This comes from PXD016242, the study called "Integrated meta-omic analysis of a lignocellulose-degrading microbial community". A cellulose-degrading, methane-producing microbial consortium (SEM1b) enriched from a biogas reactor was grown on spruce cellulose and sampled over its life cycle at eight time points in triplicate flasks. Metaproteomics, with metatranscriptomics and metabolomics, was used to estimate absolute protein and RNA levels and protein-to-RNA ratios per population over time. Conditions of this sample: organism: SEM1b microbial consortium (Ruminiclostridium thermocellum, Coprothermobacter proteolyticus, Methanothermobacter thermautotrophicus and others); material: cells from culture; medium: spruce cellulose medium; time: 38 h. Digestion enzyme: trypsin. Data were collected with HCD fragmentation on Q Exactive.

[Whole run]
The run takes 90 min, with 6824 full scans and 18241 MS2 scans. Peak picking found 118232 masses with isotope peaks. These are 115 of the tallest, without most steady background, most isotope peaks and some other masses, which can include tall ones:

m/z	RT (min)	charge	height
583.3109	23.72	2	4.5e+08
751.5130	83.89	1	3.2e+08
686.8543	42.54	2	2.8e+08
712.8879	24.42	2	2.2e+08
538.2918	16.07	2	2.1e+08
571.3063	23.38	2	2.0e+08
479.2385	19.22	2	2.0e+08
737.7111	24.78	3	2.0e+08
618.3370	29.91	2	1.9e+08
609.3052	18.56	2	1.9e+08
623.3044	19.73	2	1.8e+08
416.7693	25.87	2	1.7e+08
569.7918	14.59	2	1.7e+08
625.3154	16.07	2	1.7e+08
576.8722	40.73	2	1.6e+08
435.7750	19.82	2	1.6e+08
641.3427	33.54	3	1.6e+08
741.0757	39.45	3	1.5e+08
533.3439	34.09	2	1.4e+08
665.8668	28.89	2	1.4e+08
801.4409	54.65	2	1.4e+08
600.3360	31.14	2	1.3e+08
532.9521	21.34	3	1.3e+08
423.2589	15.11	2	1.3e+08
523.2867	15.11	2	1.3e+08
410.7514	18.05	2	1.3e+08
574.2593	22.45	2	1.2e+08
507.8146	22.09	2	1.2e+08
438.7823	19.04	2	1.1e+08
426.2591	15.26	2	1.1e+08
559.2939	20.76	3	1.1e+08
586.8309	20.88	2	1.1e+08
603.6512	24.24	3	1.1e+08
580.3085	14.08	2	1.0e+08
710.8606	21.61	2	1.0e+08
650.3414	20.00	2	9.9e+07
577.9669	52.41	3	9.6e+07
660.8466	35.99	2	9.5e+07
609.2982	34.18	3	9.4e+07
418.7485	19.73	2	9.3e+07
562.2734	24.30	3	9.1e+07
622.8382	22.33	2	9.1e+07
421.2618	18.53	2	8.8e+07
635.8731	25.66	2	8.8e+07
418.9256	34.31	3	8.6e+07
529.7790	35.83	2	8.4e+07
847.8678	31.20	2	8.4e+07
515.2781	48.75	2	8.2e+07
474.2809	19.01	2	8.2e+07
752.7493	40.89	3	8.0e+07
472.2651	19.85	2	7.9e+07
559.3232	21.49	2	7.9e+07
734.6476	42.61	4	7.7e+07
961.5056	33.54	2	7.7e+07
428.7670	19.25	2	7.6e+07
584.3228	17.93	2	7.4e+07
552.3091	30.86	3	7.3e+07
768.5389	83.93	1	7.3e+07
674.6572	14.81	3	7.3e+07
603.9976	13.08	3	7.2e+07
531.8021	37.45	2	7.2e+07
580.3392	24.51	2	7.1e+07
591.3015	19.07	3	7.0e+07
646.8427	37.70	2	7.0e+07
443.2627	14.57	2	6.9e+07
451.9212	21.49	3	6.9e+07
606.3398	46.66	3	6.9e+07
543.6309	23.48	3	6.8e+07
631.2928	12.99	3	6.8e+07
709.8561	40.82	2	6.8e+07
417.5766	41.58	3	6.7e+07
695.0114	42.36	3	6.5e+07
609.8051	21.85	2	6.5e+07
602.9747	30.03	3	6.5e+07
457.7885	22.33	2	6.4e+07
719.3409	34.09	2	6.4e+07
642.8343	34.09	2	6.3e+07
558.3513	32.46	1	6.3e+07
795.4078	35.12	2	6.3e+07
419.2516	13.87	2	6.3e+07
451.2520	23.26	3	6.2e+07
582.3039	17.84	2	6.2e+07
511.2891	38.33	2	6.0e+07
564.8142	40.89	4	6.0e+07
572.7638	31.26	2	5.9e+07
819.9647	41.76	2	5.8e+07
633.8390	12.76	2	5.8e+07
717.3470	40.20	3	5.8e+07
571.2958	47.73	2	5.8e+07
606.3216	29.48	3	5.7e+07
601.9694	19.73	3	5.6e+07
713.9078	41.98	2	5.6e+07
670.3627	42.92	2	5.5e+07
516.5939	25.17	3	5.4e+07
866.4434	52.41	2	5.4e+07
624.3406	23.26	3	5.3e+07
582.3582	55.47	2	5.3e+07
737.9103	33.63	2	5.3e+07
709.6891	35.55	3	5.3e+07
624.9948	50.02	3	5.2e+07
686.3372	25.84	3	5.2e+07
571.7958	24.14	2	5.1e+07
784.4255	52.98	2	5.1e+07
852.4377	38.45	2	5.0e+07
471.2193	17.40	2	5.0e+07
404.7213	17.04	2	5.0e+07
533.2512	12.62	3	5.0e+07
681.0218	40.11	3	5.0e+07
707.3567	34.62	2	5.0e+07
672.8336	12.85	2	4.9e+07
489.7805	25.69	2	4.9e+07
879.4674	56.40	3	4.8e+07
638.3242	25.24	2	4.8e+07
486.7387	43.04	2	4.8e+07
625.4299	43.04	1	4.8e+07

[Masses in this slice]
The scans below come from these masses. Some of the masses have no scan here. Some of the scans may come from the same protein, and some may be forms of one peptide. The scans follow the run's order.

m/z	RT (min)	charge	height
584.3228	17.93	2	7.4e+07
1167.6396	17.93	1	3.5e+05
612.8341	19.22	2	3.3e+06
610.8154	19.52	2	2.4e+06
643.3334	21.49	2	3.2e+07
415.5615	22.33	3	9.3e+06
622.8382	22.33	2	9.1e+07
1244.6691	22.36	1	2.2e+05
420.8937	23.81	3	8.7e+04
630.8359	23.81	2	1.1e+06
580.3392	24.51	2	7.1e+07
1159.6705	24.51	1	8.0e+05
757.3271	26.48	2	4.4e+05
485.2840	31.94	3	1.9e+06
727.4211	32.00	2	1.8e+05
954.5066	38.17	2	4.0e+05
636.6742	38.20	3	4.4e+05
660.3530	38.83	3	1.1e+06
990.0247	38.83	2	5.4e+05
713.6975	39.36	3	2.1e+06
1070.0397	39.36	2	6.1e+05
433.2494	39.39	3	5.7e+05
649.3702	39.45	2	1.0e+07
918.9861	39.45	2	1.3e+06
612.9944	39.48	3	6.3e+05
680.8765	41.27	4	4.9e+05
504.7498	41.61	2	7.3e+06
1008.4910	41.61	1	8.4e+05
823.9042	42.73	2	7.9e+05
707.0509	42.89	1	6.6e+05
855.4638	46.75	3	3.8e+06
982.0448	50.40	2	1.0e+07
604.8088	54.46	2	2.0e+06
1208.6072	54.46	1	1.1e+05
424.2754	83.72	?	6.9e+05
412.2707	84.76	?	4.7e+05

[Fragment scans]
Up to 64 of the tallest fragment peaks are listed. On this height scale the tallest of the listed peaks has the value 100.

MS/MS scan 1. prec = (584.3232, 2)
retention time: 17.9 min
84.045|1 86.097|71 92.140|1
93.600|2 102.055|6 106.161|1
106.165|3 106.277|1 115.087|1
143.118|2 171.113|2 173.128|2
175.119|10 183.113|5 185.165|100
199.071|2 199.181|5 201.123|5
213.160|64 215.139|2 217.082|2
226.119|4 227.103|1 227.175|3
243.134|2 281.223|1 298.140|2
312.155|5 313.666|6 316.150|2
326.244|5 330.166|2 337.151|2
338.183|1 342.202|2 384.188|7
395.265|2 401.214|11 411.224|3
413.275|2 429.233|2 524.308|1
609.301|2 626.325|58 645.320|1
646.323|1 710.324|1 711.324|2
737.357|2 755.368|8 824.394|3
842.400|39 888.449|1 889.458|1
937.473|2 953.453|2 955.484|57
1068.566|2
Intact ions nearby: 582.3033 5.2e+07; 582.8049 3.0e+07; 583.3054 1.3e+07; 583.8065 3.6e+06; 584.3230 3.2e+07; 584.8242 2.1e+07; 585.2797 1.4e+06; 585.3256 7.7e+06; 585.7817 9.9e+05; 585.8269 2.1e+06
Likeliest peptide: VILSEPQPER - firm
Source protein: L-threonine 3-dehydrogenase Tdh (tdh, L7VMY8, Thermoclostridium stercorarium)
Identified fragments: 84.045 -> Imm-E-H2O; 86.097 -> Imm-L/I; 102.055 -> Imm-E; 173.128 -> int(LS-CO); 175.119 -> y_1; 183.113 -> int(LS-H2O); 185.165 -> a_2; 199.071 -> int(SE-H2O); 199.181 -> int(IL-CO); 201.123 -> int(LS); 213.160 -> b_2; 217.082 -> int(SE); 226.119 -> int(PQ); 227.103 -> int(EP); 227.175 -> int(IL); 312.155 -> int(LSE-H2O); 313.666 -> y_5^2; 326.244 -> b_3; 330.166 -> int(LSE); 384.188 -> y_3-NH3; 395.265 -> b_4-H2O; 401.214 -> y_3; 413.275 -> b_4; 524.308 -> b_5-H2O; 609.301 -> y_5-NH3; 626.325 -> y_5; 737.357 -> y_6-H2O; 755.368 -> y_6; 824.394 -> y_7-H2O; 842.400 -> y_7; 937.473 -> y_8-H2O; 955.484 -> y_8; 1068.566 -> y_9

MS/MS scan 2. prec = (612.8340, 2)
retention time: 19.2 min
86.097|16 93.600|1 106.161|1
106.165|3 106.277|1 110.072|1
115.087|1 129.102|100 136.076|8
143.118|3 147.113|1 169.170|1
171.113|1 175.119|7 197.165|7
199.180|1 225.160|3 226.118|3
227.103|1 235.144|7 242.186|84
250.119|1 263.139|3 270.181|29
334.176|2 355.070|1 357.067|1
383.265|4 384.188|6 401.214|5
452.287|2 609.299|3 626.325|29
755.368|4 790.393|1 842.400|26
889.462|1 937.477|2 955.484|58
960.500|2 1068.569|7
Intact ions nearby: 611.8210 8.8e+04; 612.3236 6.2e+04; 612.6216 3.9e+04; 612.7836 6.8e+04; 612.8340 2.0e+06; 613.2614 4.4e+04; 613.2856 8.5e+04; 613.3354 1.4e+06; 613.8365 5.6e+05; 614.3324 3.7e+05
Compared with scan 1, the neutral mass is about 57.02 Da heavier. Shared peaks include scan 1's y_1, y_3, y_5, y_6, y_7, y_8 and y_9. Moved by the same mass: scan 1's b_2 to 270.181, b_3 to 383.265.
Likeliest peptide: [Carbamidomethyl]-VILSEPQPER - good
Source protein: L-threonine 3-dehydrogenase Tdh (tdh, L7VMY8, Thermoclostridium stercorarium)
Identified fragments: 86.097 -> Imm-L/I; 129.102 -> a_1; 175.119 -> y_1; 226.118 -> int(PQ); 227.103 -> int(EP); 242.186 -> a_2; 270.181 -> b_2; 383.265 -> b_3; 384.188 -> y_3-NH3; 401.214 -> y_3; 452.287 -> b_4-H2O; 609.299 -> y_5-NH3; 626.325 -> y_5; 755.368 -> y_6; 842.400 -> y_7; 937.477 -> y_8-H2O; 955.484 -> y_8; 1068.569 -> y_9

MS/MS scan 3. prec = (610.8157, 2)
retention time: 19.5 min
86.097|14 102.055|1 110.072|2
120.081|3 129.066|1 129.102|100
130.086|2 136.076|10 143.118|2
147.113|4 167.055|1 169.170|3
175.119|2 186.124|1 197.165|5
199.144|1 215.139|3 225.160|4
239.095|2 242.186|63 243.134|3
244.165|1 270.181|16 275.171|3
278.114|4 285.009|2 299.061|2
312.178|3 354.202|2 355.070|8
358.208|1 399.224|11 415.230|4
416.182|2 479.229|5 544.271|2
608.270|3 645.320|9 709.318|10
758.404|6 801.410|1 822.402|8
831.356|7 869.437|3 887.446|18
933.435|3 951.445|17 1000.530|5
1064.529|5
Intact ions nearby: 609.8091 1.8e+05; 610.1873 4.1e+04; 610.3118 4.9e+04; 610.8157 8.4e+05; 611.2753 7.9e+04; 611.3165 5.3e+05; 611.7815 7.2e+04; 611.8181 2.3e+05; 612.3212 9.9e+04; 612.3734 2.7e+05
Likeliest peptide: [Carbamidomethyl]-VLEITEGM[Oxidation]GAK - good
Source protein: L-threonine 3-dehydrogenase Tdh (tdh, L7VMY8, Thermoclostridium stercorarium)
Identified fragments: 86.097 -> Imm-L/I; 102.055 -> Imm-E; 129.066 -> int(GA); 129.102 -> a_1; 130.086 -> y_1-NH3; 147.113 -> y_1; 215.139 -> int(IT); 242.186 -> a_2; 243.134 -> int(LE); 270.181 -> b_2; 275.171 -> y_3; 358.208 -> y_4-CH4SO; 399.224 -> b_3; 415.230 -> y_5-CH4SO; 479.229 -> y_5; 544.271 -> y_6-CH4SO; 608.270 -> y_6; 645.320 -> y_7-CH4SO; 709.318 -> y_7; 758.404 -> y_8-CH4SO; 822.402 -> y_8; 887.446 -> y_9-CH4SO; 933.435 -> y_9-H2O; 951.445 -> y_9; 1000.530 -> y_10-CH4SO; 1064.529 -> y_10

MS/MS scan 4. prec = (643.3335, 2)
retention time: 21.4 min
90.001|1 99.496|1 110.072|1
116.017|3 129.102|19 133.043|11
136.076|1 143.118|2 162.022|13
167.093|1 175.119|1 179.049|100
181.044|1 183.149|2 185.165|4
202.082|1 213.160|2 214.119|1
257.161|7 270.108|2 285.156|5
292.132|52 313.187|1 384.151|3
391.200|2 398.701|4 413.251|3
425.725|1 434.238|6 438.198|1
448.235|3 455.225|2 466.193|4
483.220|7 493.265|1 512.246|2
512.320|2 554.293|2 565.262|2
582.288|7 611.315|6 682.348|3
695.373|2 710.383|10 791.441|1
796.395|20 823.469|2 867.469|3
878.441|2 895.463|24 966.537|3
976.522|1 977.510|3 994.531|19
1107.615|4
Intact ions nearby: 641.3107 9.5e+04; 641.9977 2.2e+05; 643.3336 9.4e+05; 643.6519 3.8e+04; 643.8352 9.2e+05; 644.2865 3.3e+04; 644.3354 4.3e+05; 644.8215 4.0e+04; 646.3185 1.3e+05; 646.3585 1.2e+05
Likeliest peptide: GGGIKPGDNVVIC[Carbamidomethyl] - firm
Source protein: L-threonine 3-dehydrogenase Tdh (tdh, L7VMY8, Thermoclostridium stercorarium)
Identified fragments: 133.043 -> Imm-C(cam); 179.049 -> y_1; 185.165 -> int(VI-CO); 213.160 -> int(VI); 214.119 -> int(NV); 257.161 -> a_4; 270.108 -> int(PGD); 285.156 -> b_4; 292.132 -> y_2; 313.187 -> int(NVV); 384.151 -> int(PGDN); 391.200 -> y_3; 398.701 -> b_9^2; 413.251 -> b_5; 448.235 -> b_10^2; 483.220 -> int(PGDNV); 582.288 -> int(PGDNVV); 682.348 -> b_8; 796.395 -> b_9; 867.469 -> a_10; 878.441 -> b_10-NH3; 895.463 -> b_10; 966.537 -> a_11; 976.522 -> b_11-H2O; 977.510 -> b_11-NH3; 994.531 -> b_11; 1107.615 -> b_12

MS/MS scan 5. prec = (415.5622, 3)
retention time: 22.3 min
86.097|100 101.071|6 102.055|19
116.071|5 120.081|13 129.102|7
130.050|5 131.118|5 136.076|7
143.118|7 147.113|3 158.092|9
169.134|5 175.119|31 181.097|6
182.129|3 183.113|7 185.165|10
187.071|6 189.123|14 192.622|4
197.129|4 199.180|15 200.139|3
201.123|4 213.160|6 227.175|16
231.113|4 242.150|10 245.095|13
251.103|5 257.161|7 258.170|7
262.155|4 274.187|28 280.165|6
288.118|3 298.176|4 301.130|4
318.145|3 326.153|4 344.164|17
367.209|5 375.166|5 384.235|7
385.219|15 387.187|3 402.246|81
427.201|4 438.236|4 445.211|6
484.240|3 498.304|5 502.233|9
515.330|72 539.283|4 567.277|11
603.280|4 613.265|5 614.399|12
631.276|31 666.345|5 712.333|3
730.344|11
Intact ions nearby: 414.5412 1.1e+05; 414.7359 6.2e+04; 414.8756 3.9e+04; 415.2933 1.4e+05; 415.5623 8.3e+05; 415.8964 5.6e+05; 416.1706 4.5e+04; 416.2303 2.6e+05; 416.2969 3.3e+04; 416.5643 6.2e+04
Likeliest peptide: M[Oxidation]PVTGEVLQVR - firm
Source protein: L-threonine 3-dehydrogenase Tdh (tdh, L7VMY8, Thermoclostridium stercorarium)
Identified fragments: 86.097 -> Imm-L/I; 101.071 -> Imm-Q; 102.055 -> Imm-E; 158.092 -> y_1-NH3; 169.134 -> int(PV-CO); 175.119 -> y_1; 181.097 -> b_2-CH4SO; 183.113 -> int(VT-H2O); 185.165 -> int(VL-CO); 187.071 -> int(GE); 197.129 -> int(PV); 201.123 -> int(VT); 213.160 -> int(VL); 242.150 -> int(LQ); 245.095 -> b_2; 257.161 -> y_2-NH3; 258.170 -> y_4^2; 274.187 -> y_2; 280.165 -> b_3-CH4SO; 288.118 -> int(TGE); 298.176 -> int(PVT); 326.153 -> b_3-H2O; 344.164 -> b_3; 384.235 -> y_3-H2O; 385.219 -> y_3-NH3; 387.187 -> int(VTGE); 402.246 -> y_3; 427.201 -> b_4-H2O; 438.236 -> b_5-CH4SO; 445.211 -> b_4; 484.240 -> int(PVTGE); 498.304 -> y_4-NH3; 502.233 -> b_5; 515.330 -> y_4; 567.277 -> b_6-CH4SO; 603.280 -> a_6; 613.265 -> b_6-H2O; 614.399 -> y_5; 631.276 -> b_6; 666.345 -> b_7-CH4SO; 712.333 -> b_7-H2O; 730.344 -> b_7

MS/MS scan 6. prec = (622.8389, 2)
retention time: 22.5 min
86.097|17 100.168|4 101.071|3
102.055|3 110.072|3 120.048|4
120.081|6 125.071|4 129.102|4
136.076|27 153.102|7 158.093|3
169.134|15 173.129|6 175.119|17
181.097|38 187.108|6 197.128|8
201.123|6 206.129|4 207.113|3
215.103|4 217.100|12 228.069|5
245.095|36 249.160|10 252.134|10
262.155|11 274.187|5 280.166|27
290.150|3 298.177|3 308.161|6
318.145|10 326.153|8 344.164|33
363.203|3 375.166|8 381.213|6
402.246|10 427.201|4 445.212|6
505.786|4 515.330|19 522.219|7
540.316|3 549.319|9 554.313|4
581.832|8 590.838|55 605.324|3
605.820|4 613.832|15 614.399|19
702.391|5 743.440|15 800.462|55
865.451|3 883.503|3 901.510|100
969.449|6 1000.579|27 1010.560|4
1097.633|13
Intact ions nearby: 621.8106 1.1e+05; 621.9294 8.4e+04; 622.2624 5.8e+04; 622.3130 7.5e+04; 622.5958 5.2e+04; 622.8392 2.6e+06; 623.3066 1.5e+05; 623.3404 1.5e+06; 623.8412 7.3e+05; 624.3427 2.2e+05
The same neutral mass as scan 5, in a different charge state and at about the same time. Shared peaks include that scan's b_2, b_3, b_4, y_1, y_2, y_3, y_4 and y_5.
Likeliest peptide: M[Oxidation]PVTGEVLQVR - firm
Source protein: L-threonine 3-dehydrogenase Tdh (tdh, L7VMY8, Thermoclostridium stercorarium)
Identified fragments: 86.097 -> Imm-L/I; 101.071 -> Imm-Q; 102.055 -> Imm-E; 120.048 -> a_1; 158.093 -> y_1-NH3; 169.134 -> int(PV-CO); 173.129 -> int(VT-CO); 175.119 -> y_1; 181.097 -> b_2-CH4SO; 197.128 -> int(PV); 201.123 -> int(VT); 217.100 -> a_2; 245.095 -> b_2; 274.187 -> y_2; 280.166 -> b_3-CH4SO; 298.177 -> int(PVT); 326.153 -> b_3-H2O; 344.164 -> b_3; 381.213 -> b_4-CH4SO; 402.246 -> y_3; 427.201 -> b_4-H2O; 445.212 -> b_4; 515.330 -> y_4; 540.316 -> y_10-H2O^2; 549.319 -> y_10^2; 590.838 -> p-CH4SO^2; 613.832 -> p-H2O^2; 614.399 -> y_5; 743.440 -> y_6; 800.462 -> y_7; 883.503 -> y_8-H2O; 901.510 -> y_8; 1000.579 -> y_9; 1097.633 -> y_10

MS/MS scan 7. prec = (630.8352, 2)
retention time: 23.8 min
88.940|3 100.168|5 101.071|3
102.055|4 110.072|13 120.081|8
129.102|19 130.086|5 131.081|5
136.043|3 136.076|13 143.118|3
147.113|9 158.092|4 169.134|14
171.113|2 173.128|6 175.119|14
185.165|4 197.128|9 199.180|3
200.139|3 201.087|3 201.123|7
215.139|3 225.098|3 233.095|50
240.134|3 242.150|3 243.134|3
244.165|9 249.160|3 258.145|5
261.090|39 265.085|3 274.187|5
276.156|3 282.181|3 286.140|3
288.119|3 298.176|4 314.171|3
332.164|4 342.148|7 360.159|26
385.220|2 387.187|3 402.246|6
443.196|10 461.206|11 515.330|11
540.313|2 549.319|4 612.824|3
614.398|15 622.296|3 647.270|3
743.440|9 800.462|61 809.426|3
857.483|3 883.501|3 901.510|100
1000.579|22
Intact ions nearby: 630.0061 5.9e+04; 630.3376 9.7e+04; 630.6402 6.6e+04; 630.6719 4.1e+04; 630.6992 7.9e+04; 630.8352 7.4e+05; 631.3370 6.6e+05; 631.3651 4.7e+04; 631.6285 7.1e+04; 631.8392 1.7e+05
Compared with scan 5, this peptide measures about 15.99 Da heavier. Shared peaks include scan 5's y_1, y_2, y_3, y_4 and y_5. Moved by the same mass: that scan's b_2 to 261.090, b_3 to 360.159, b_4 to 461.206, b_6 to 647.270.
Likeliest peptide: M[Dioxidation]PVTGEVLQVR - good
Source protein: L-threonine 3-dehydrogenase Tdh (tdh, L7VMY8, Thermoclostridium stercorarium)
Identified fragments: 101.071 -> Imm-Q; 102.055 -> Imm-E; 136.043 -> a_1; 158.092 -> y_1-NH3; 169.134 -> int(PV-CO); 173.128 -> int(VT-CO); 175.119 -> y_1; 197.128 -> int(PV); 201.123 -> int(VT); 233.095 -> a_2; 240.134 -> int(VTG-H2O); 242.150 -> int(LQ); 258.145 -> int(VTG); 261.090 -> b_2; 274.187 -> y_2; 286.140 -> int(GEV); 288.119 -> int(TGE); 298.176 -> int(PVT); 332.164 -> a_3; 342.148 -> b_3-H2O; 360.159 -> b_3; 385.220 -> y_3-NH3; 387.187 -> int(VTGE); 402.246 -> y_3; 443.196 -> b_4-H2O; 461.206 -> b_4; 515.330 -> y_4; 540.313 -> y_10-H2O^2; 549.319 -> y_10^2; 614.398 -> y_5; 647.270 -> b_6; 743.440 -> y_6; 800.462 -> y_7; 883.501 -> y_8-H2O; 901.510 -> y_8; 1000.579 -> y_9

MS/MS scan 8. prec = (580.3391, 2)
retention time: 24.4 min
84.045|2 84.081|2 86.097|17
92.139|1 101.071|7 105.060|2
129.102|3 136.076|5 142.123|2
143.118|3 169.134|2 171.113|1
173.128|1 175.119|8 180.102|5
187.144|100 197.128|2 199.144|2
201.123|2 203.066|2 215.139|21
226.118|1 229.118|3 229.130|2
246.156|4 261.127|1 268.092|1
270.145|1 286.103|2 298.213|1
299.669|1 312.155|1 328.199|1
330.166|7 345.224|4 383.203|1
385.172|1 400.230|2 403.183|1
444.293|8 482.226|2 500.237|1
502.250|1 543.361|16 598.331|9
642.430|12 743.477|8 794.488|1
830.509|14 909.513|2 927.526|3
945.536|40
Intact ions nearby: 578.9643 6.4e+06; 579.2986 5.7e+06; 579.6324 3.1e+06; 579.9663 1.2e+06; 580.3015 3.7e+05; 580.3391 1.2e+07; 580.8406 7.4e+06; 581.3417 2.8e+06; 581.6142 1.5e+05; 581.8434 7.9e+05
Likeliest peptide: TLDSTVVVVAR - firm
Source protein: L-threonine 3-dehydrogenase Tdh (tdh, L7VMY8, Thermoclostridium stercorarium)
Identified fragments: 86.097 -> Imm-L/I; 143.118 -> int(VA-CO); 171.113 -> int(VA); 173.128 -> int(TV-CO); 175.119 -> y_1; 187.144 -> a_2; 197.128 -> b_2-H2O; 199.144 -> int(VV); 201.123 -> int(TV); 203.066 -> int(DS); 215.139 -> b_2; 229.118 -> int(LD); 229.130 -> y_2-NH3; 246.156 -> y_2; 298.213 -> int(VVV); 312.155 -> b_3-H2O; 328.199 -> y_3-NH3; 330.166 -> b_3; 345.224 -> y_3; 403.183 -> int(DSTV); 444.293 -> y_4; 500.237 -> b_5-H2O; 543.361 -> y_5; 642.430 -> y_6; 743.477 -> y_7; 830.509 -> y_8; 927.526 -> y_9-H2O; 945.536 -> y_9

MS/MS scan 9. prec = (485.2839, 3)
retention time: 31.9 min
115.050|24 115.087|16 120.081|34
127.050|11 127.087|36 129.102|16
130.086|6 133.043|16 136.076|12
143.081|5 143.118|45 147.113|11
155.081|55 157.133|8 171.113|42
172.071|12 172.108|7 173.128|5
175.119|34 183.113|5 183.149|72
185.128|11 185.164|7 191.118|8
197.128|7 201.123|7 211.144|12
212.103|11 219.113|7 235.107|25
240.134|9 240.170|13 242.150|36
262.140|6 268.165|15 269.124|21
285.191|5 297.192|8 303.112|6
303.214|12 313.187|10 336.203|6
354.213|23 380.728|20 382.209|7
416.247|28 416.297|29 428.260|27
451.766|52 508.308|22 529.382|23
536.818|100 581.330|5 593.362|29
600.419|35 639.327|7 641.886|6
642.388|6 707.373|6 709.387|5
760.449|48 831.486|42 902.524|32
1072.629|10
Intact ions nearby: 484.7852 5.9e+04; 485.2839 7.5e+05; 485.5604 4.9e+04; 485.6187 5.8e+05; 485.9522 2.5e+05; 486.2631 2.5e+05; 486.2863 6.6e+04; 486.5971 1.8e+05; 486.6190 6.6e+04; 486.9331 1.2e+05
Likeliest peptide: GGGPIGIAAC[Carbamidomethyl]AILKR - good; alternatively GGGPIGLAAC[Carbamidomethyl]AILKR - speculative
I/L variants: identical fragment masses.
Source protein: L-threonine 3-dehydrogenase Tdh (tdh, L7VMY8, Thermoclostridium stercorarium)
Identified fragments for the leading candidate: 115.050 -> b_2; 115.087 -> int(AA-CO); 127.087 -> int(GP-CO); 133.043 -> Imm-C(cam); 143.081 -> int(AA); 143.118 -> int(IG-CO); 155.081 -> int(GP); 157.133 -> int(IA-CO); 171.113 -> int(IG); 172.071 -> b_3; 175.119 -> y_1; 183.149 -> int(PI-CO); 185.128 -> int(IA); 211.144 -> int(PI); 212.103 -> int(GGP); 242.150 -> int(GIA); 268.165 -> int(GPI); 269.124 -> b_4; 303.112 -> int(AAC[Carbamidomethyl]); 303.214 -> y_2; 313.187 -> int(GIAA); 354.213 -> a_5; 380.728 -> y_6^2; 382.209 -> b_5; 416.247 -> y_7^2; 416.297 -> y_3; 428.260 -> y_12^3; 451.766 -> y_8^2; 508.308 -> y_9^2; 529.382 -> y_4; 536.818 -> y_10^2; 593.362 -> y_11^2; 600.419 -> y_5; 641.886 -> y_12^2; 642.388 -> y_12^2 isotope; 760.449 -> y_6; 831.486 -> y_7; 902.524 -> y_8; 1072.629 -> y_10

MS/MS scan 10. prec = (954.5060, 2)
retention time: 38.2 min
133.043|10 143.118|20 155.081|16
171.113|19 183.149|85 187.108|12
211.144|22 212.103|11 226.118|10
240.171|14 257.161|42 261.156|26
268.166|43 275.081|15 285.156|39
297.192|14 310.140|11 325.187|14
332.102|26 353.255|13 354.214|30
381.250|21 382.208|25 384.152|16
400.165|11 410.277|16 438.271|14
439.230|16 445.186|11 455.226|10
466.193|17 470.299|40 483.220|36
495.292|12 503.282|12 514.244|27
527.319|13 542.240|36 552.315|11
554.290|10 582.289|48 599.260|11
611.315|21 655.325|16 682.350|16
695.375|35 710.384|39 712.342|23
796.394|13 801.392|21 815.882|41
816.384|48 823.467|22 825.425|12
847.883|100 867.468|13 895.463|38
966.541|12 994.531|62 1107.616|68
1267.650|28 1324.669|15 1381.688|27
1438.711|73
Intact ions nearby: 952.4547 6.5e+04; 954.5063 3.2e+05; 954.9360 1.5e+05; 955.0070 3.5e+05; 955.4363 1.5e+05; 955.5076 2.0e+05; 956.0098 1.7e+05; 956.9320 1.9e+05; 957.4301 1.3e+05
Relative to scan 4, the neutral mass is about 622.35 Da heavier. Shared peaks include scan 4's b_4, b_8, b_9, b_10, b_11 and b_12. Shifted by that mass: scan 4's y_1 to 801.392 (y_9 here).
Likeliest peptide: GGGIKPGDNVVIC[Carbamidomethyl]GGGPIGIA - firm
Source protein: L-threonine 3-dehydrogenase Tdh (tdh, L7VMY8, Thermoclostridium stercorarium)
Identified fragments: 133.043 -> Imm-C(cam); 212.103 -> int(GGP); 257.161 -> a_4; 268.166 -> int(GPI); 275.081 -> int(C[Carbamidomethyl]GG); 285.156 -> b_4; 325.187 -> int(GGPI); 332.102 -> int(C[Carbamidomethyl]GGG); 381.250 -> int(PIGI); 384.152 -> int(PGDN); 439.230 -> b_10-H2O^2; 470.299 -> y_5; 483.220 -> int(PGDNV); 527.319 -> y_6; 582.289 -> int(PGDNVV); 682.350 -> b_8; 796.394 -> b_9; 801.392 -> y_9; 867.468 -> a_10; 895.463 -> b_10; 966.541 -> a_11; 994.531 -> b_11; 1107.616 -> b_12; 1267.650 -> b_13; 1324.669 -> b_14; 1381.688 -> b_15; 1438.711 -> b_16

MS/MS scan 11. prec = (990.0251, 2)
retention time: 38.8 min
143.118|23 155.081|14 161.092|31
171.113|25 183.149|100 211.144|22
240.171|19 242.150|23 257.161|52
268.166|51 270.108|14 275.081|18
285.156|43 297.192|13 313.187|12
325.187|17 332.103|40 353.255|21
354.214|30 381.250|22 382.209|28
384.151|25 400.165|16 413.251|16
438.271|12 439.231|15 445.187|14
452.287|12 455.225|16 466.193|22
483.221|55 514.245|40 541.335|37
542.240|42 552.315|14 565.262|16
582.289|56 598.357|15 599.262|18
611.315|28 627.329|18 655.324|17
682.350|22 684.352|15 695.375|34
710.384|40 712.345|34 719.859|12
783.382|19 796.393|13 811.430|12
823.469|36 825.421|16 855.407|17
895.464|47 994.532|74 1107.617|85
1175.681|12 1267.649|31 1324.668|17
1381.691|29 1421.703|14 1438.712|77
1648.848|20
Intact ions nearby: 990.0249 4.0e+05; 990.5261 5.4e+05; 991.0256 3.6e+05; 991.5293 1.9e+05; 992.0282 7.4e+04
Compared with scan 10, this peptide measures about 71.04 Da heavier. Shared peaks include that scan's b_9, b_10, b_11, b_12, b_13, b_14, b_15 and b_16. Shifted by that mass: scan 10's y_5 to 541.335 (y_6 here), y_6 to 598.357 (y_7 here).
Likeliest peptide: GGGIKPGDNVVIC[Carbamidomethyl]GGGPIGIAA - firm
Source protein: L-threonine 3-dehydrogenase Tdh (tdh, L7VMY8, Thermoclostridium stercorarium)
Identified fragments: 161.092 -> y_2; 242.150 -> int(GIA); 257.161 -> a_4; 268.166 -> int(GPI); 270.108 -> int(PGD); 275.081 -> int(C[Carbamidomethyl]GG); 285.156 -> b_4; 313.187 -> y_4-H2O; 325.187 -> int(GGPI); 332.103 -> int(C[Carbamidomethyl]GGG); 381.250 -> int(PIGI); 384.151 -> int(PGDN); 413.251 -> b_5; 452.287 -> int(PIGIA); 483.221 -> int(PGDNV); 541.335 -> y_6; 582.289 -> int(PGDNVV); 598.357 -> y_7; 682.350 -> b_8; 719.859 -> b_16^2; 796.393 -> b_9; 895.464 -> b_10; 994.532 -> b_11; 1107.617 -> b_12; 1267.649 -> b_13; 1324.668 -> b_14; 1381.691 -> b_15; 1438.712 -> b_16; 1648.848 -> b_18

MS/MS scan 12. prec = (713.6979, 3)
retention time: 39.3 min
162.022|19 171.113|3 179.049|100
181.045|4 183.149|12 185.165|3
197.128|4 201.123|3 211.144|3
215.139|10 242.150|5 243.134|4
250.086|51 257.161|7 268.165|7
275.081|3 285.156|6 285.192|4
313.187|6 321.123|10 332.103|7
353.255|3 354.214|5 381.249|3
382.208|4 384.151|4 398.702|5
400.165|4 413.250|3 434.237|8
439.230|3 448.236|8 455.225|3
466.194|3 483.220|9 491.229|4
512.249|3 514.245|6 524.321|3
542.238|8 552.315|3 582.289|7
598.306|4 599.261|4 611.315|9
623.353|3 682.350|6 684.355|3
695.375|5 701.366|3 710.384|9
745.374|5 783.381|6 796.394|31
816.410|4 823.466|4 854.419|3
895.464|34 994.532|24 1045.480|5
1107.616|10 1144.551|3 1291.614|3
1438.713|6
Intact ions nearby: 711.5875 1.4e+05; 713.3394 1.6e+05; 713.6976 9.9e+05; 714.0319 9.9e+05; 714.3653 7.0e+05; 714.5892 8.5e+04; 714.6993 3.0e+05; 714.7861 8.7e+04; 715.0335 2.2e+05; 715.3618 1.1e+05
Against scan 11, this peptide measures about 160.04 Da heavier. Recurring here: that scan's b_4, b_5, b_8, b_9, b_10, b_11, b_12 and b_16. Moved by the same mass: that scan's y_2 to 321.123 (y_3 here), y_6 to 701.366 (y_7 here).
Likeliest peptide: GGGIKPGDNVVIC[Carbamidomethyl]GGGPIGIAAC[Carbamidomethyl] - firm
Source protein: L-threonine 3-dehydrogenase Tdh (tdh, L7VMY8, Thermoclostridium stercorarium)
Identified fragments: 171.113 -> int(GI); 179.049 -> y_1; 183.149 -> int(PI-CO); 211.144 -> int(PI); 242.150 -> int(GIA); 250.086 -> y_2; 257.161 -> a_4; 268.165 -> int(GPI); 275.081 -> int(C[Carbamidomethyl]GG); 285.156 -> b_4; 313.187 -> int(NVV); 321.123 -> y_3; 332.103 -> int(C[Carbamidomethyl]GGG); 381.249 -> int(PIGI); 384.151 -> int(PGDN); 398.702 -> b_9^2; 413.250 -> b_5; 439.230 -> b_10-H2O^2; 448.236 -> b_10^2; 483.220 -> int(PGDNV); 491.229 -> y_5; 582.289 -> int(PGDNVV); 682.350 -> b_8; 701.366 -> y_7; 796.394 -> b_9; 816.410 -> b_18-NH3^2; 895.464 -> b_10; 994.532 -> b_11; 1107.616 -> b_12; 1438.713 -> b_16

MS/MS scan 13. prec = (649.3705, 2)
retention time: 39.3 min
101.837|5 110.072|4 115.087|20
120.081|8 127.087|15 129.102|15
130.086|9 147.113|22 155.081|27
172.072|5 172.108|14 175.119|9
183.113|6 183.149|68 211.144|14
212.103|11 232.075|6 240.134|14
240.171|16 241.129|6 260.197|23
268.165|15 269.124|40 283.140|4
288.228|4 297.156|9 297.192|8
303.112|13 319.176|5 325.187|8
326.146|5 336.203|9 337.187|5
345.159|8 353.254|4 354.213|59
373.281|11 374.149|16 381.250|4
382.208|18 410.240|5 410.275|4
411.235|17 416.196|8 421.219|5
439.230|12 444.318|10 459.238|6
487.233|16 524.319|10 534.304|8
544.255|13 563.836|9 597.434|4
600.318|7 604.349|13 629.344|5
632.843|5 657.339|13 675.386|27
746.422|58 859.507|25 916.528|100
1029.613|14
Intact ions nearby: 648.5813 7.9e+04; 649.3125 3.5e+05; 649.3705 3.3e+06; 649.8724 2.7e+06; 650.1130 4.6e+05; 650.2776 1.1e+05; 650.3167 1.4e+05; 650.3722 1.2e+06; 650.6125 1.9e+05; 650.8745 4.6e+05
Relative to scan 9, this peptide measures about 156.10 Da lighter. Recurring here: that scan's b_3, b_4 and b_5. Shifted by that mass: that scan's y_2 to 147.113 (y_1 here), y_3 to 260.197 (y_2 here), y_4 to 373.281 (y_3 here), y_5 to 444.318 (y_4 here), y_6 to 604.349 (y_5 here).
Likeliest peptide: GGGPIGIAAC[Carbamidomethyl]AILK - good; alternatively GGGPIGLAAC[Carbamidomethyl]AILK - speculative
I/L variants: identical fragment masses.
Source protein: L-threonine 3-dehydrogenase Tdh (tdh, L7VMY8, Thermoclostridium stercorarium)
Identified fragments for the leading candidate: 127.087 -> int(GP-CO); 129.102 -> y_1-H2O; 130.086 -> y_1-NH3; 147.113 -> y_1; 155.081 -> int(GP); 172.072 -> b_3; 183.149 -> int(PI-CO); 211.144 -> int(PI); 212.103 -> int(GGP); 232.075 -> int(AC[Carbamidomethyl]); 241.129 -> a_4; 260.197 -> y_2; 268.165 -> int(GPI); 269.124 -> b_4; 303.112 -> int(AAC[Carbamidomethyl]); 325.187 -> int(GGPI); 345.159 -> int(C[Carbamidomethyl]AI); 354.213 -> a_5; 373.281 -> y_3; 374.149 -> int(AAC[Carbamidomethyl]A); 381.250 -> int(PIGI); 382.208 -> b_5; 411.235 -> a_6; 416.196 -> int(IAAC[Carbamidomethyl]); 421.219 -> b_6-H2O; 439.230 -> b_6; 444.318 -> y_4; 534.304 -> b_7-H2O; 563.836 -> y_11^2; 604.349 -> y_5; 675.386 -> y_6; 746.422 -> y_7; 859.507 -> y_8; 916.528 -> y_9; 1029.613 -> y_10

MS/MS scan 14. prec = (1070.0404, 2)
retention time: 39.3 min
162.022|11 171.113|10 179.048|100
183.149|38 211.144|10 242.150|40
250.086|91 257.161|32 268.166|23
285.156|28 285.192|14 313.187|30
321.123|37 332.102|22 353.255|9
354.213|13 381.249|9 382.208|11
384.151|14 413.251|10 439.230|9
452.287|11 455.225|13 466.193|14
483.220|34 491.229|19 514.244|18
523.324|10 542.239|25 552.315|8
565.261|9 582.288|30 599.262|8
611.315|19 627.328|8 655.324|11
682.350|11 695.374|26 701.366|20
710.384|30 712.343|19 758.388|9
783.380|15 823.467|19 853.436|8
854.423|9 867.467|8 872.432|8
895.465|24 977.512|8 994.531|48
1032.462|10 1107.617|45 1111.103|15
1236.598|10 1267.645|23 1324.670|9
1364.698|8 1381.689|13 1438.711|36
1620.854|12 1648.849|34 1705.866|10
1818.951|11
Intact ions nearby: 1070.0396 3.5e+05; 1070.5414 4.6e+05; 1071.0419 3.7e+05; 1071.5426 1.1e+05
The same neutral mass as scan 12, at another charge and at about the same time. Recurring here: that scan's b_11, b_12, b_16, y_1, y_2, y_3, y_5 and y_7.
Likeliest peptide: GGGIKPGDNVVIC[Carbamidomethyl]GGGPIGIAAC[Carbamidomethyl] - firm
Source protein: L-threonine 3-dehydrogenase Tdh (tdh, L7VMY8, Thermoclostridium stercorarium)
Identified fragments: 171.113 -> int(GI); 179.048 -> y_1; 183.149 -> int(PI-CO); 211.144 -> int(PI); 242.150 -> int(GIA); 250.086 -> y_2; 257.161 -> a_4; 268.166 -> int(GPI); 285.156 -> b_4; 313.187 -> int(NVV); 321.123 -> y_3; 332.102 -> int(C[Carbamidomethyl]GGG); 381.249 -> int(PIGI); 384.151 -> int(PGDN); 413.251 -> b_5; 452.287 -> int(PIGIA); 483.220 -> int(PGDNV); 491.229 -> y_5; 523.324 -> int(PIGIAA); 582.288 -> int(PGDNVV); 682.350 -> b_8; 701.366 -> y_7; 758.388 -> y_8; 853.436 -> b_19^2; 867.467 -> a_10; 872.432 -> y_10; 895.465 -> b_10; 977.512 -> b_11-NH3; 994.531 -> b_11; 1032.462 -> y_11; 1107.617 -> b_12; 1267.645 -> b_13; 1324.670 -> b_14; 1381.689 -> b_15; 1438.711 -> b_16; 1620.854 -> a_18; 1648.849 -> b_18; 1705.866 -> b_19; 1818.951 -> b_20

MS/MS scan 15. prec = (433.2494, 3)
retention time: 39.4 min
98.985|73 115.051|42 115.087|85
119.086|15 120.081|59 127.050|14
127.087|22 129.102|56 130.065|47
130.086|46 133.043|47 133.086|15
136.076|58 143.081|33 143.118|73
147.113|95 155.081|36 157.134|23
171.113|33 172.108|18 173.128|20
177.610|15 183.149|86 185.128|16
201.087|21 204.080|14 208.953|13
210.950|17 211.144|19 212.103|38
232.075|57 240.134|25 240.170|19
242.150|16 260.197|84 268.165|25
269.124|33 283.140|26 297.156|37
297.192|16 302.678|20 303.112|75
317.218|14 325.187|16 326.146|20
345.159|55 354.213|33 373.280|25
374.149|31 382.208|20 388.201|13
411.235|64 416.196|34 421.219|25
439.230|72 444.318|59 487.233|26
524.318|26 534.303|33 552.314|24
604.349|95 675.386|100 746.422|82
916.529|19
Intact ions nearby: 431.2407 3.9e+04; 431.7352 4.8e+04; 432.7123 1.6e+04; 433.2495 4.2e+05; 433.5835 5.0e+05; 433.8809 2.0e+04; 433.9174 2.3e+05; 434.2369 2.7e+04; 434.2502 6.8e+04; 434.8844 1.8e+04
The same neutral mass as scan 13, at another charge and at about the same time. Shared peaks include that scan's y_1, y_2, y_3, y_4, y_5, y_6, y_7 and y_9.
Likeliest peptide: GGGPIGIAAC[Carbamidomethyl]AILK - good; alternatively GGGPIGLAAC[Carbamidomethyl]AILK - speculative
I/L variants: identical fragment masses.
Source protein: L-threonine 3-dehydrogenase Tdh (tdh, L7VMY8, Thermoclostridium stercorarium)
Identified fragments for the leading candidate: 115.051 -> b_2; 129.102 -> y_1-H2O; 130.086 -> y_1-NH3; 133.043 -> Imm-C(cam); 147.113 -> y_1; 212.103 -> int(GGP); 242.150 -> int(GIA); 260.197 -> y_2; 268.165 -> int(GPI); 269.124 -> b_4; 302.678 -> y_5^2; 303.112 -> int(AAC[Carbamidomethyl]); 325.187 -> int(GGPI); 345.159 -> int(C[Carbamidomethyl]AI); 354.213 -> a_5; 373.280 -> y_3; 374.149 -> int(AAC[Carbamidomethyl]A); 382.208 -> b_5; 411.235 -> a_6; 416.196 -> int(IAAC[Carbamidomethyl]); 421.219 -> b_6-H2O; 439.230 -> b_6; 444.318 -> y_4; 524.318 -> a_7; 534.303 -> b_7-H2O; 552.314 -> b_7; 604.349 -> y_5; 675.386 -> y_6; 746.422 -> y_7; 916.529 -> y_9

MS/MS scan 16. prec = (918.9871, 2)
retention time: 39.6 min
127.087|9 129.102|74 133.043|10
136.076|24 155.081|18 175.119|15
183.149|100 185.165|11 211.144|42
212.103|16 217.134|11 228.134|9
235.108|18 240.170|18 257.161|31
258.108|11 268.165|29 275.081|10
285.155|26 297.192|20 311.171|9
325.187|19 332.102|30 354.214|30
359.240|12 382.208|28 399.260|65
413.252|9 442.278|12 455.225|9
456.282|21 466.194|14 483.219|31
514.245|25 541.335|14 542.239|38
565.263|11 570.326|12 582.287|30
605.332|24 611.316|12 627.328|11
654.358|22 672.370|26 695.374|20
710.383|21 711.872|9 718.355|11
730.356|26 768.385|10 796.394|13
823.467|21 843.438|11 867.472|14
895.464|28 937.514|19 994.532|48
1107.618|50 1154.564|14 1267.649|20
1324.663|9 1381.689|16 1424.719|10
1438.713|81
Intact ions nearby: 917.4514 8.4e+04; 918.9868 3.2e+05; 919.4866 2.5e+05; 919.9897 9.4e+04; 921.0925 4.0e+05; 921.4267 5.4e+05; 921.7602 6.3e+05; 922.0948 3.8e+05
Compared with scan 10, the neutral mass is about 71.04 Da lighter. The peaks in common include that scan's b_9, b_10, b_11, b_12, b_13, b_14, b_15 and b_16. Moved by the same mass: that scan's y_5 to 399.260 (y_4 here), y_6 to 456.282 (y_5 here), y_9 to 730.356 (y_8 here).
Likeliest peptide: GGGIKPGDNVVIC[Carbamidomethyl]GGGPIGI - firm
Source protein: L-threonine 3-dehydrogenase Tdh (tdh, L7VMY8, Thermoclostridium stercorarium)
Identified fragments: 133.043 -> Imm-C(cam); 212.103 -> int(GGP); 228.134 -> int(GGI); 257.161 -> a_4; 268.165 -> int(GPI); 275.081 -> int(C[Carbamidomethyl]GG); 285.155 -> b_4; 325.187 -> int(GGPI); 332.102 -> int(C[Carbamidomethyl]GGG); 399.260 -> y_4; 413.252 -> b_5; 456.282 -> y_5; 483.219 -> int(PGDNV); 570.326 -> y_7; 582.287 -> int(PGDNVV); 730.356 -> y_8; 768.385 -> b_17^2; 796.394 -> b_9; 843.438 -> y_9; 867.472 -> a_10; 895.464 -> b_10; 994.532 -> b_11; 1107.618 -> b_12; 1267.649 -> b_13; 1324.663 -> b_14; 1381.689 -> b_15; 1424.719 -> y_15; 1438.713 -> b_16

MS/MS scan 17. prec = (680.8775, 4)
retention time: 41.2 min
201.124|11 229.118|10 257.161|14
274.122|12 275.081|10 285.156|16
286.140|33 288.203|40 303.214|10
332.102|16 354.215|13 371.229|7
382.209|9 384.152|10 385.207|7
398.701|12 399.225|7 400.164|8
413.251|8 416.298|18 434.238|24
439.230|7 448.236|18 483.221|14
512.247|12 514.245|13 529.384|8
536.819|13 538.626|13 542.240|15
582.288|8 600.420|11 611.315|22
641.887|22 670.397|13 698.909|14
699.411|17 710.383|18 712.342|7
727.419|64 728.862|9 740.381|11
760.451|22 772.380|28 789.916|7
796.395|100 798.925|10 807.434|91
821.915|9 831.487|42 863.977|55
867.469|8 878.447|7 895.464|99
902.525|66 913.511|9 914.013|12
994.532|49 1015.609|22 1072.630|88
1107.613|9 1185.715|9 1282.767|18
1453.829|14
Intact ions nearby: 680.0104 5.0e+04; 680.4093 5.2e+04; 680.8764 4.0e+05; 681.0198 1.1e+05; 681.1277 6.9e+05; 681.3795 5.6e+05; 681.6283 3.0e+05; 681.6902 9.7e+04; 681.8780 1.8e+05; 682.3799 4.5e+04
Relative to scan 12, the neutral mass is about 581.41 Da heavier. The peaks in common include that scan's b_4, b_5, b_9, b_9^2, b_10, b_10^2, b_11 and b_12. Shifted by that mass: scan 12's y_1 to 760.451 (y_6 here), y_2 to 831.487 (y_7 here), y_3 to 902.525 (y_8 here), y_5 to 1072.630 (y_10 here), y_7 to 1282.767 (y_12 here).
Likeliest peptide: GGGIKPGDNVVIC[Carbamidomethyl]GGGPIGIAAC[Carbamidomethyl]AILKR - firm
Source protein: L-threonine 3-dehydrogenase Tdh (tdh, L7VMY8, Thermoclostridium stercorarium)
Identified fragments: 257.161 -> a_4; 274.122 -> int(IC[Carbamidomethyl]); 275.081 -> int(C[Carbamidomethyl]GG); 285.156 -> b_4; 303.214 -> y_2; 332.102 -> int(C[Carbamidomethyl]GGG); 384.152 -> int(PGDN); 398.701 -> b_9^2; 413.251 -> b_5; 416.298 -> y_3; 439.230 -> b_10-H2O^2; 448.236 -> b_10^2; 483.221 -> int(PGDNV); 529.384 -> y_4; 536.819 -> y_10^2; 538.626 -> y_16^3; 582.288 -> int(PGDNVV); 600.420 -> y_5; 641.887 -> y_12^2; 670.397 -> y_13^2; 698.909 -> y_14^2; 699.411 -> y_14^2 isotope; 727.419 -> y_15^2; 760.451 -> y_6; 796.395 -> b_9; 798.925 -> y_16-NH3^2; 807.434 -> y_16^2; 831.487 -> y_7; 863.977 -> y_17^2; 867.469 -> a_10; 895.464 -> b_10; 902.525 -> y_8; 913.511 -> y_18^2; 914.013 -> y_18^2 isotope; 994.532 -> b_11; 1015.609 -> y_9; 1072.630 -> y_10; 1107.613 -> b_12; 1185.715 -> y_11; 1282.767 -> y_12; 1453.829 -> y_15

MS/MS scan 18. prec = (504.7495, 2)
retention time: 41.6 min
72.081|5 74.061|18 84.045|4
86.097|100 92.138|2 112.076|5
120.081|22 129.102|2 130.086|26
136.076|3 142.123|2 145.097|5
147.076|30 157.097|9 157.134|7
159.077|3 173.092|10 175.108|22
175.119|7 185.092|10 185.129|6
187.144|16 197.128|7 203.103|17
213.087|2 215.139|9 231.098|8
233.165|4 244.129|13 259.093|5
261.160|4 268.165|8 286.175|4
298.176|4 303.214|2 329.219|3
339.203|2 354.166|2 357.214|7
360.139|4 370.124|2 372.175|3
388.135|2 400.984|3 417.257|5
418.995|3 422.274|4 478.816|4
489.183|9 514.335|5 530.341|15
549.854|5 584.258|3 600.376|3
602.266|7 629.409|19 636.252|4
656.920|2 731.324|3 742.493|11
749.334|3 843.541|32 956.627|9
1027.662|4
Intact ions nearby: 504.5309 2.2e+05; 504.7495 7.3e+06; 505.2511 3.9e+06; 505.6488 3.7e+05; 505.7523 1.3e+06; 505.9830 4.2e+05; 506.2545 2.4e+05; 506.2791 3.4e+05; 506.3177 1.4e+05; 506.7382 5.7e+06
Likeliest peptide: TEEEIFLAG - good
Source protein: L-threonine 3-dehydrogenase Tdh (tdh, L7VMY8, Thermoclostridium stercorarium)
Identified fragments: 74.061 -> a_1; 84.045 -> Imm-E-H2O; 86.097 -> Imm-L/I; 120.081 -> Imm-F; 147.076 -> y_2; 203.103 -> a_2; 213.087 -> b_2-H2O; 231.098 -> b_2; 354.166 -> int(EEI-H2O); 360.139 -> b_3; 370.124 -> int(EEE-H2O); 372.175 -> int(EEI); 388.135 -> int(EEE); 489.183 -> b_4; 584.258 -> b_5-H2O; 602.266 -> b_5; 731.324 -> b_6-H2O; 749.334 -> b_6

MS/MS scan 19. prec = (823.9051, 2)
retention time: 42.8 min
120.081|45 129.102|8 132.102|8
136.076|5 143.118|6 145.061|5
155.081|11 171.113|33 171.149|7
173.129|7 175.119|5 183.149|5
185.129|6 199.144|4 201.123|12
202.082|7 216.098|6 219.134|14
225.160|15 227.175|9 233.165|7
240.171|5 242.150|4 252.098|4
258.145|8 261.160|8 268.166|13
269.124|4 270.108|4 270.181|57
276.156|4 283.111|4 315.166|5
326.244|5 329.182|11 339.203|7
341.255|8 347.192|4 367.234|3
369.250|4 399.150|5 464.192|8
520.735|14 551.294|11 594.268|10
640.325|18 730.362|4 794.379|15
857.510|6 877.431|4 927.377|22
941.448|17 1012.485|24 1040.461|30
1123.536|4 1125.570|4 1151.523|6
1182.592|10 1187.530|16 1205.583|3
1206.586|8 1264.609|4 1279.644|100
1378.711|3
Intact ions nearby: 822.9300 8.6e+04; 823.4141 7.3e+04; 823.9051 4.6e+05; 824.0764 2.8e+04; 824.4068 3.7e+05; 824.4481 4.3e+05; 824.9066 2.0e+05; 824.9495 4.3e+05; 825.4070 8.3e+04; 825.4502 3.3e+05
Likeliest peptide: M[Oxidation]YKTEEEIFLAGSL - firm
Source protein: L-threonine 3-dehydrogenase Tdh (tdh, L7VMY8, Thermoclostridium stercorarium)
Identified fragments: 120.081 -> Imm-F; 132.102 -> y_1; 136.076 -> Imm-Y; 201.123 -> y_2-H2O; 216.098 -> int(AGS); 219.134 -> y_2; 242.150 -> int(LAG); 258.145 -> y_3-H2O; 276.156 -> y_3; 283.111 -> a_2; 329.182 -> y_4-H2O; 347.192 -> y_4; 464.192 -> b_7^2; 520.735 -> b_8^2; 594.268 -> b_9^2; 927.377 -> b_7; 1040.461 -> b_8; 1123.536 -> b_9-CH4SO; 1187.530 -> b_9

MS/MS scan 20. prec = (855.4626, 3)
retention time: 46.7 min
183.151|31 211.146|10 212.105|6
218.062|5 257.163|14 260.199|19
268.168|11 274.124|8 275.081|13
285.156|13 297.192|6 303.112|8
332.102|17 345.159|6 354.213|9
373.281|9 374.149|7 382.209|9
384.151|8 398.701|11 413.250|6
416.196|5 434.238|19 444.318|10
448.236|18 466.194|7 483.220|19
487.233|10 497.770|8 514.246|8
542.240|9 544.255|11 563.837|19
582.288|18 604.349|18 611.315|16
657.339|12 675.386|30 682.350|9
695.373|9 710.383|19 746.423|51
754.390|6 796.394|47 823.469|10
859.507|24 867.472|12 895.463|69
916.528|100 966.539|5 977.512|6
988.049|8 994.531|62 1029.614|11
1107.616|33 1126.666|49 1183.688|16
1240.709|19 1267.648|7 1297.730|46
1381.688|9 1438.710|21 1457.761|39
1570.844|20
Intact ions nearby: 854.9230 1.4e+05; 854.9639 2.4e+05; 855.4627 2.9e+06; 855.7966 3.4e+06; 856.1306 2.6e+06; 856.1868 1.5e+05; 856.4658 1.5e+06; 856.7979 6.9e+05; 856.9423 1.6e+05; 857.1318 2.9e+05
Relative to scan 17, the neutral mass is about 156.11 Da lighter. Recurring here: scan 17's b_4, b_5, b_9, b_9^2, b_10, b_10^2, b_11 and b_12. Moved by the same mass: scan 17's y_6 to 604.349 (y_5 here), y_7 to 675.386 (y_6 here), y_8 to 746.423 (y_7 here), y_9 to 859.507 (y_8 here), y_10 to 916.528 (y_9 here).
Likeliest peptide: GGGIKPGDNVVIC[Carbamidomethyl]GGGPIGIAAC[Carbamidomethyl]AILK - firm
Source protein: L-threonine 3-dehydrogenase Tdh (tdh, L7VMY8, Thermoclostridium stercorarium)
Identified fragments: 212.105 -> int(GGP); 257.163 -> a_4; 260.199 -> y_2; 268.168 -> int(GPI); 274.124 -> int(IC[Carbamidomethyl]); 275.081 -> int(C[Carbamidomethyl]GG); 285.156 -> b_4; 303.112 -> int(AAC[Carbamidomethyl]); 332.102 -> int(C[Carbamidomethyl]GGG); 345.159 -> int(C[Carbamidomethyl]AI); 373.281 -> y_3; 374.149 -> int(AAC[Carbamidomethyl]A); 384.151 -> int(PGDN); 398.701 -> b_9^2; 413.250 -> b_5; 416.196 -> int(IAAC[Carbamidomethyl]); 444.318 -> y_4; 448.236 -> b_10^2; 483.220 -> int(PGDNV); 497.770 -> b_11^2; 563.837 -> y_11^2; 582.288 -> int(PGDNVV); 604.349 -> y_5; 675.386 -> y_6; 682.350 -> b_8; 746.423 -> y_7; 796.394 -> b_9; 859.507 -> y_8; 867.472 -> a_10; 895.463 -> b_10; 916.528 -> y_9; 966.539 -> a_11; 977.512 -> b_11-NH3; 994.531 -> b_11; 1029.614 -> y_10; 1107.616 -> b_12; 1126.666 -> y_11; 1183.688 -> y_12; 1240.709 -> y_13; 1267.648 -> b_13; 1297.730 -> y_14; 1381.688 -> b_15; 1438.710 -> b_16; 1457.761 -> y_15; 1570.844 -> y_16

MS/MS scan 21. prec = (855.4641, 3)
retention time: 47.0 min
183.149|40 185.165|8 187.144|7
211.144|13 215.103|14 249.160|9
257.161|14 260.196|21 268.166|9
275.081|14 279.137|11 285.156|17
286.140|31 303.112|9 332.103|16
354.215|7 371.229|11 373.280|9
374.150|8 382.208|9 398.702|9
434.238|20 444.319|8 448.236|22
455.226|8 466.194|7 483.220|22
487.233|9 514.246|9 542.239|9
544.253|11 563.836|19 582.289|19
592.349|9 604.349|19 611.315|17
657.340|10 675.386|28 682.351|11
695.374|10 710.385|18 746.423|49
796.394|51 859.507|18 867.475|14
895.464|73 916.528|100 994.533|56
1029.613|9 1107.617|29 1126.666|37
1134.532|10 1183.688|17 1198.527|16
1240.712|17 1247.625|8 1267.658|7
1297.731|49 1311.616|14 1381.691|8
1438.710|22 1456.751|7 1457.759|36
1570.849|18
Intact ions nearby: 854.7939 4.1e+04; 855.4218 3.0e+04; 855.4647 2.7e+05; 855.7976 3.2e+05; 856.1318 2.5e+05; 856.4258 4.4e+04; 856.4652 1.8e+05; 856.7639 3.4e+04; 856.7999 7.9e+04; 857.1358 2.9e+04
Same precursor as scan 20 and at about the same time. The peaks in common include that scan's y_10, y_11, y_11^2, y_12, y_13, y_14, y_15 and y_16.
Likeliest peptide: GGGIKPGDNVVIC[Carbamidomethyl]GGGPIGIAAC[Carbamidomethyl]AILK - firm
Source protein: L-threonine 3-dehydrogenase Tdh (tdh, L7VMY8, Thermoclostridium stercorarium)
Identified fragments: 183.149 -> int(PI-CO); 187.144 -> y_3^2; 211.144 -> int(PI); 257.161 -> a_4; 260.196 -> y_2; 268.166 -> int(GPI); 275.081 -> int(C[Carbamidomethyl]GG); 285.156 -> b_4; 303.112 -> int(AAC[Carbamidomethyl]); 332.103 -> int(C[Carbamidomethyl]GGG); 373.280 -> y_3; 374.150 -> int(AAC[Carbamidomethyl]A); 398.702 -> b_9^2; 444.319 -> y_4; 448.236 -> b_10^2; 483.220 -> int(PGDNV); 563.836 -> y_11^2; 582.289 -> int(PGDNVV); 592.349 -> y_12^2; 604.349 -> y_5; 675.386 -> y_6; 682.351 -> b_8; 746.423 -> y_7; 796.394 -> b_9; 859.507 -> y_8; 867.475 -> a_10; 895.464 -> b_10; 916.528 -> y_9; 994.533 -> b_11; 1029.613 -> y_10; 1107.617 -> b_12; 1126.666 -> y_11; 1183.688 -> y_12; 1240.712 -> y_13; 1267.658 -> b_13; 1297.731 -> y_14; 1381.691 -> b_15; 1438.710 -> b_16; 1457.759 -> y_15; 1570.849 -> y_16

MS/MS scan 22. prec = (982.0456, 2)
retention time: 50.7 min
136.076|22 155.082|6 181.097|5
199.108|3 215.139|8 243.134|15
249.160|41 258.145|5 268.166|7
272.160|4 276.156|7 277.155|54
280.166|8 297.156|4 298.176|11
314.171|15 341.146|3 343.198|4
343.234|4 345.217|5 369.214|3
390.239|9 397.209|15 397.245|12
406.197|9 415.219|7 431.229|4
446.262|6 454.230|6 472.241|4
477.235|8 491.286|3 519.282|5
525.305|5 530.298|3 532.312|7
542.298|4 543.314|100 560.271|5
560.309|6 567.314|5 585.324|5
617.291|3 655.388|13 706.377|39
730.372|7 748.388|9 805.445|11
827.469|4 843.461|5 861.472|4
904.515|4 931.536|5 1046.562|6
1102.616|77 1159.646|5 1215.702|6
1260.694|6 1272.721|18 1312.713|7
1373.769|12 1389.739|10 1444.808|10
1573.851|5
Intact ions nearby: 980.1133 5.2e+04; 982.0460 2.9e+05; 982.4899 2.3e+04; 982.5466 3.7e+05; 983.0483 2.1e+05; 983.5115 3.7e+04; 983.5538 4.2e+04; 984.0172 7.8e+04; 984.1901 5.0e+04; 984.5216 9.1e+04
Likeliest peptide: no peptide assigned

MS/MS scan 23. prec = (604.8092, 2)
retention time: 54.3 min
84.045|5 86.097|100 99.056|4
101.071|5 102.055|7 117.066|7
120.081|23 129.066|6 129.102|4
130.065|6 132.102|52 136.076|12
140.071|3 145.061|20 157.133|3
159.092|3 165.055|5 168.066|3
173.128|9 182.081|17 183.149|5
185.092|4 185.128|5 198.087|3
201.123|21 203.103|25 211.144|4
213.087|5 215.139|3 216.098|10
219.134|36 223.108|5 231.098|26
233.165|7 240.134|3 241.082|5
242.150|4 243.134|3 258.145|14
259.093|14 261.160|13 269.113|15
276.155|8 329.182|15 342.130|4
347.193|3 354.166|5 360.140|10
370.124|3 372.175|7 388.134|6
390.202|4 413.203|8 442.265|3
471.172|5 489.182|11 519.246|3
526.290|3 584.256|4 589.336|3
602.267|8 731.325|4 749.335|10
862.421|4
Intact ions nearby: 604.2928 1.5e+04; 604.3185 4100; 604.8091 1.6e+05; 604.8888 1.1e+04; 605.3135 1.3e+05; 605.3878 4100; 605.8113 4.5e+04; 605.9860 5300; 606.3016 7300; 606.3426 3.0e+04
Compared with scan 18, the neutral mass is about 200.12 Da heavier. Recurring here: scan 18's b_2, b_3, b_4, b_5 and b_6. Moved by the same mass: scan 18's y_2 to 347.193 (y_4 here).
Likeliest peptide: TEEEIFLAGSL - firm
Source protein: L-threonine 3-dehydrogenase Tdh (tdh, L7VMY8, Thermoclostridium stercorarium)
Identified fragments: 84.045 -> Imm-E-H2O; 86.097 -> Imm-L/I; 101.071 -> int(AG-CO); 102.055 -> Imm-E; 117.066 -> int(GS-CO); 120.081 -> Imm-F; 129.066 -> int(AG); 132.102 -> y_1; 145.061 -> int(GS); 157.133 -> int(LA-CO); 185.128 -> int(LA); 198.087 -> int(AGS-H2O); 201.123 -> y_2-H2O; 203.103 -> a_2; 213.087 -> b_2-H2O; 215.139 -> int(EI-CO); 216.098 -> int(AGS); 219.134 -> y_2; 231.098 -> b_2; 233.165 -> int(IF-CO); 241.082 -> int(EE-H2O); 242.150 -> int(LAG); 243.134 -> int(EI); 258.145 -> y_3-H2O; 259.093 -> int(EE); 261.160 -> int(IF); 276.155 -> y_3; 329.182 -> y_4-H2O; 342.130 -> b_3-H2O; 347.193 -> y_4; 354.166 -> int(EEI-H2O); 360.140 -> b_3; 370.124 -> int(EEE-H2O); 372.175 -> int(EEI); 388.134 -> int(EEE); 390.202 -> int(EIF); 442.265 -> y_5-H2O; 471.172 -> b_4-H2O; 489.182 -> b_4; 519.246 -> int(EEIF); 584.256 -> b_5-H2O; 589.336 -> y_6-H2O; 602.267 -> b_5; 731.325 -> b_6-H2O; 749.335 -> b_6; 862.421 -> b_7

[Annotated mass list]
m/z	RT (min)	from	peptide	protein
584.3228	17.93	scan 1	VILSEPQPER	tdh
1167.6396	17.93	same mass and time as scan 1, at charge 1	VILSEPQPER	tdh
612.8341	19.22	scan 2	[Carbamidomethyl]-VILSEPQPER	tdh
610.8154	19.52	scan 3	[Carbamidomethyl]-VLEITEGM[Oxidation]GAK	tdh
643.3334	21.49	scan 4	GGGIKPGDNVVIC[Carbamidomethyl]	tdh
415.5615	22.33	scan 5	M[Oxidation]PVTGEVLQVR	tdh
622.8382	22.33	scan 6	M[Oxidation]PVTGEVLQVR	tdh
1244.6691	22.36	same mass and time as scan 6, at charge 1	M[Oxidation]PVTGEVLQVR	tdh
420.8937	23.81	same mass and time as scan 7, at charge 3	M[Dioxidation]PVTGEVLQVR	tdh
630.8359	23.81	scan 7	M[Dioxidation]PVTGEVLQVR	tdh
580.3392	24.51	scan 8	TLDSTVVVVAR	tdh
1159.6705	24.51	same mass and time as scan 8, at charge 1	TLDSTVVVVAR	tdh
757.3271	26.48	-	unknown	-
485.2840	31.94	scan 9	GGGPIGIAAC[Carbamidomethyl]AILKR	tdh
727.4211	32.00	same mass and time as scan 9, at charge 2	GGGPIGIAAC[Carbamidomethyl]AILKR	tdh
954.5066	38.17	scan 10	GGGIKPGDNVVIC[Carbamidomethyl]GGGPIGIA	tdh
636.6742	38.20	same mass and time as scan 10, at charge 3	GGGIKPGDNVVIC[Carbamidomethyl]GGGPIGIA	tdh
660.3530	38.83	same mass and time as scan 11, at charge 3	GGGIKPGDNVVIC[Carbamidomethyl]GGGPIGIAA	tdh
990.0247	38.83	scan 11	GGGIKPGDNVVIC[Carbamidomethyl]GGGPIGIAA	tdh
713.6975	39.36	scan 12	GGGIKPGDNVVIC[Carbamidomethyl]GGGPIGIAAC[Carbamidomethyl]	tdh
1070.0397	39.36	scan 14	GGGIKPGDNVVIC[Carbamidomethyl]GGGPIGIAAC[Carbamidomethyl]	tdh
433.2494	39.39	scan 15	GGGPIGIAAC[Carbamidomethyl]AILK	tdh
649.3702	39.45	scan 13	GGGPIGIAAC[Carbamidomethyl]AILK	tdh
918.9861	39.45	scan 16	GGGIKPGDNVVIC[Carbamidomethyl]GGGPIGI	tdh
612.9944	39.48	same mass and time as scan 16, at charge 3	GGGIKPGDNVVIC[Carbamidomethyl]GGGPIGI	tdh
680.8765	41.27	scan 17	GGGIKPGDNVVIC[Carbamidomethyl]GGGPIGIAAC[Carbamidomethyl]AILKR	tdh
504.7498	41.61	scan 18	TEEEIFLAG	tdh
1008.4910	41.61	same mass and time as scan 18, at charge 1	TEEEIFLAG	tdh
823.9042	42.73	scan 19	M[Oxidation]YKTEEEIFLAGSL	tdh
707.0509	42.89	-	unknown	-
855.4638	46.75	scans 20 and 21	GGGIKPGDNVVIC[Carbamidomethyl]GGGPIGIAAC[Carbamidomethyl]AILK	tdh
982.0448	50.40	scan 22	unknown	-
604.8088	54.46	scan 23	TEEEIFLAGSL	tdh
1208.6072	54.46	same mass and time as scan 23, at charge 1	TEEEIFLAGSL	tdh
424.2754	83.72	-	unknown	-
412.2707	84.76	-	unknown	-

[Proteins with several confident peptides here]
- Scans 1, 2, 3, 4, 5, 6, 7, 8, 9, 10, 11, 12, 13, 14, 15, 16, 17, 18, 19, 20, 21 and 23: 16 peptides of L-threonine 3-dehydrogenase Tdh (tdh, L7VMY8, Thermoclostridium stercorarium). These scans cover residues 182-195, 210-237, 243-252, 276-286, 311-321 and 326-336 of its 399 residues.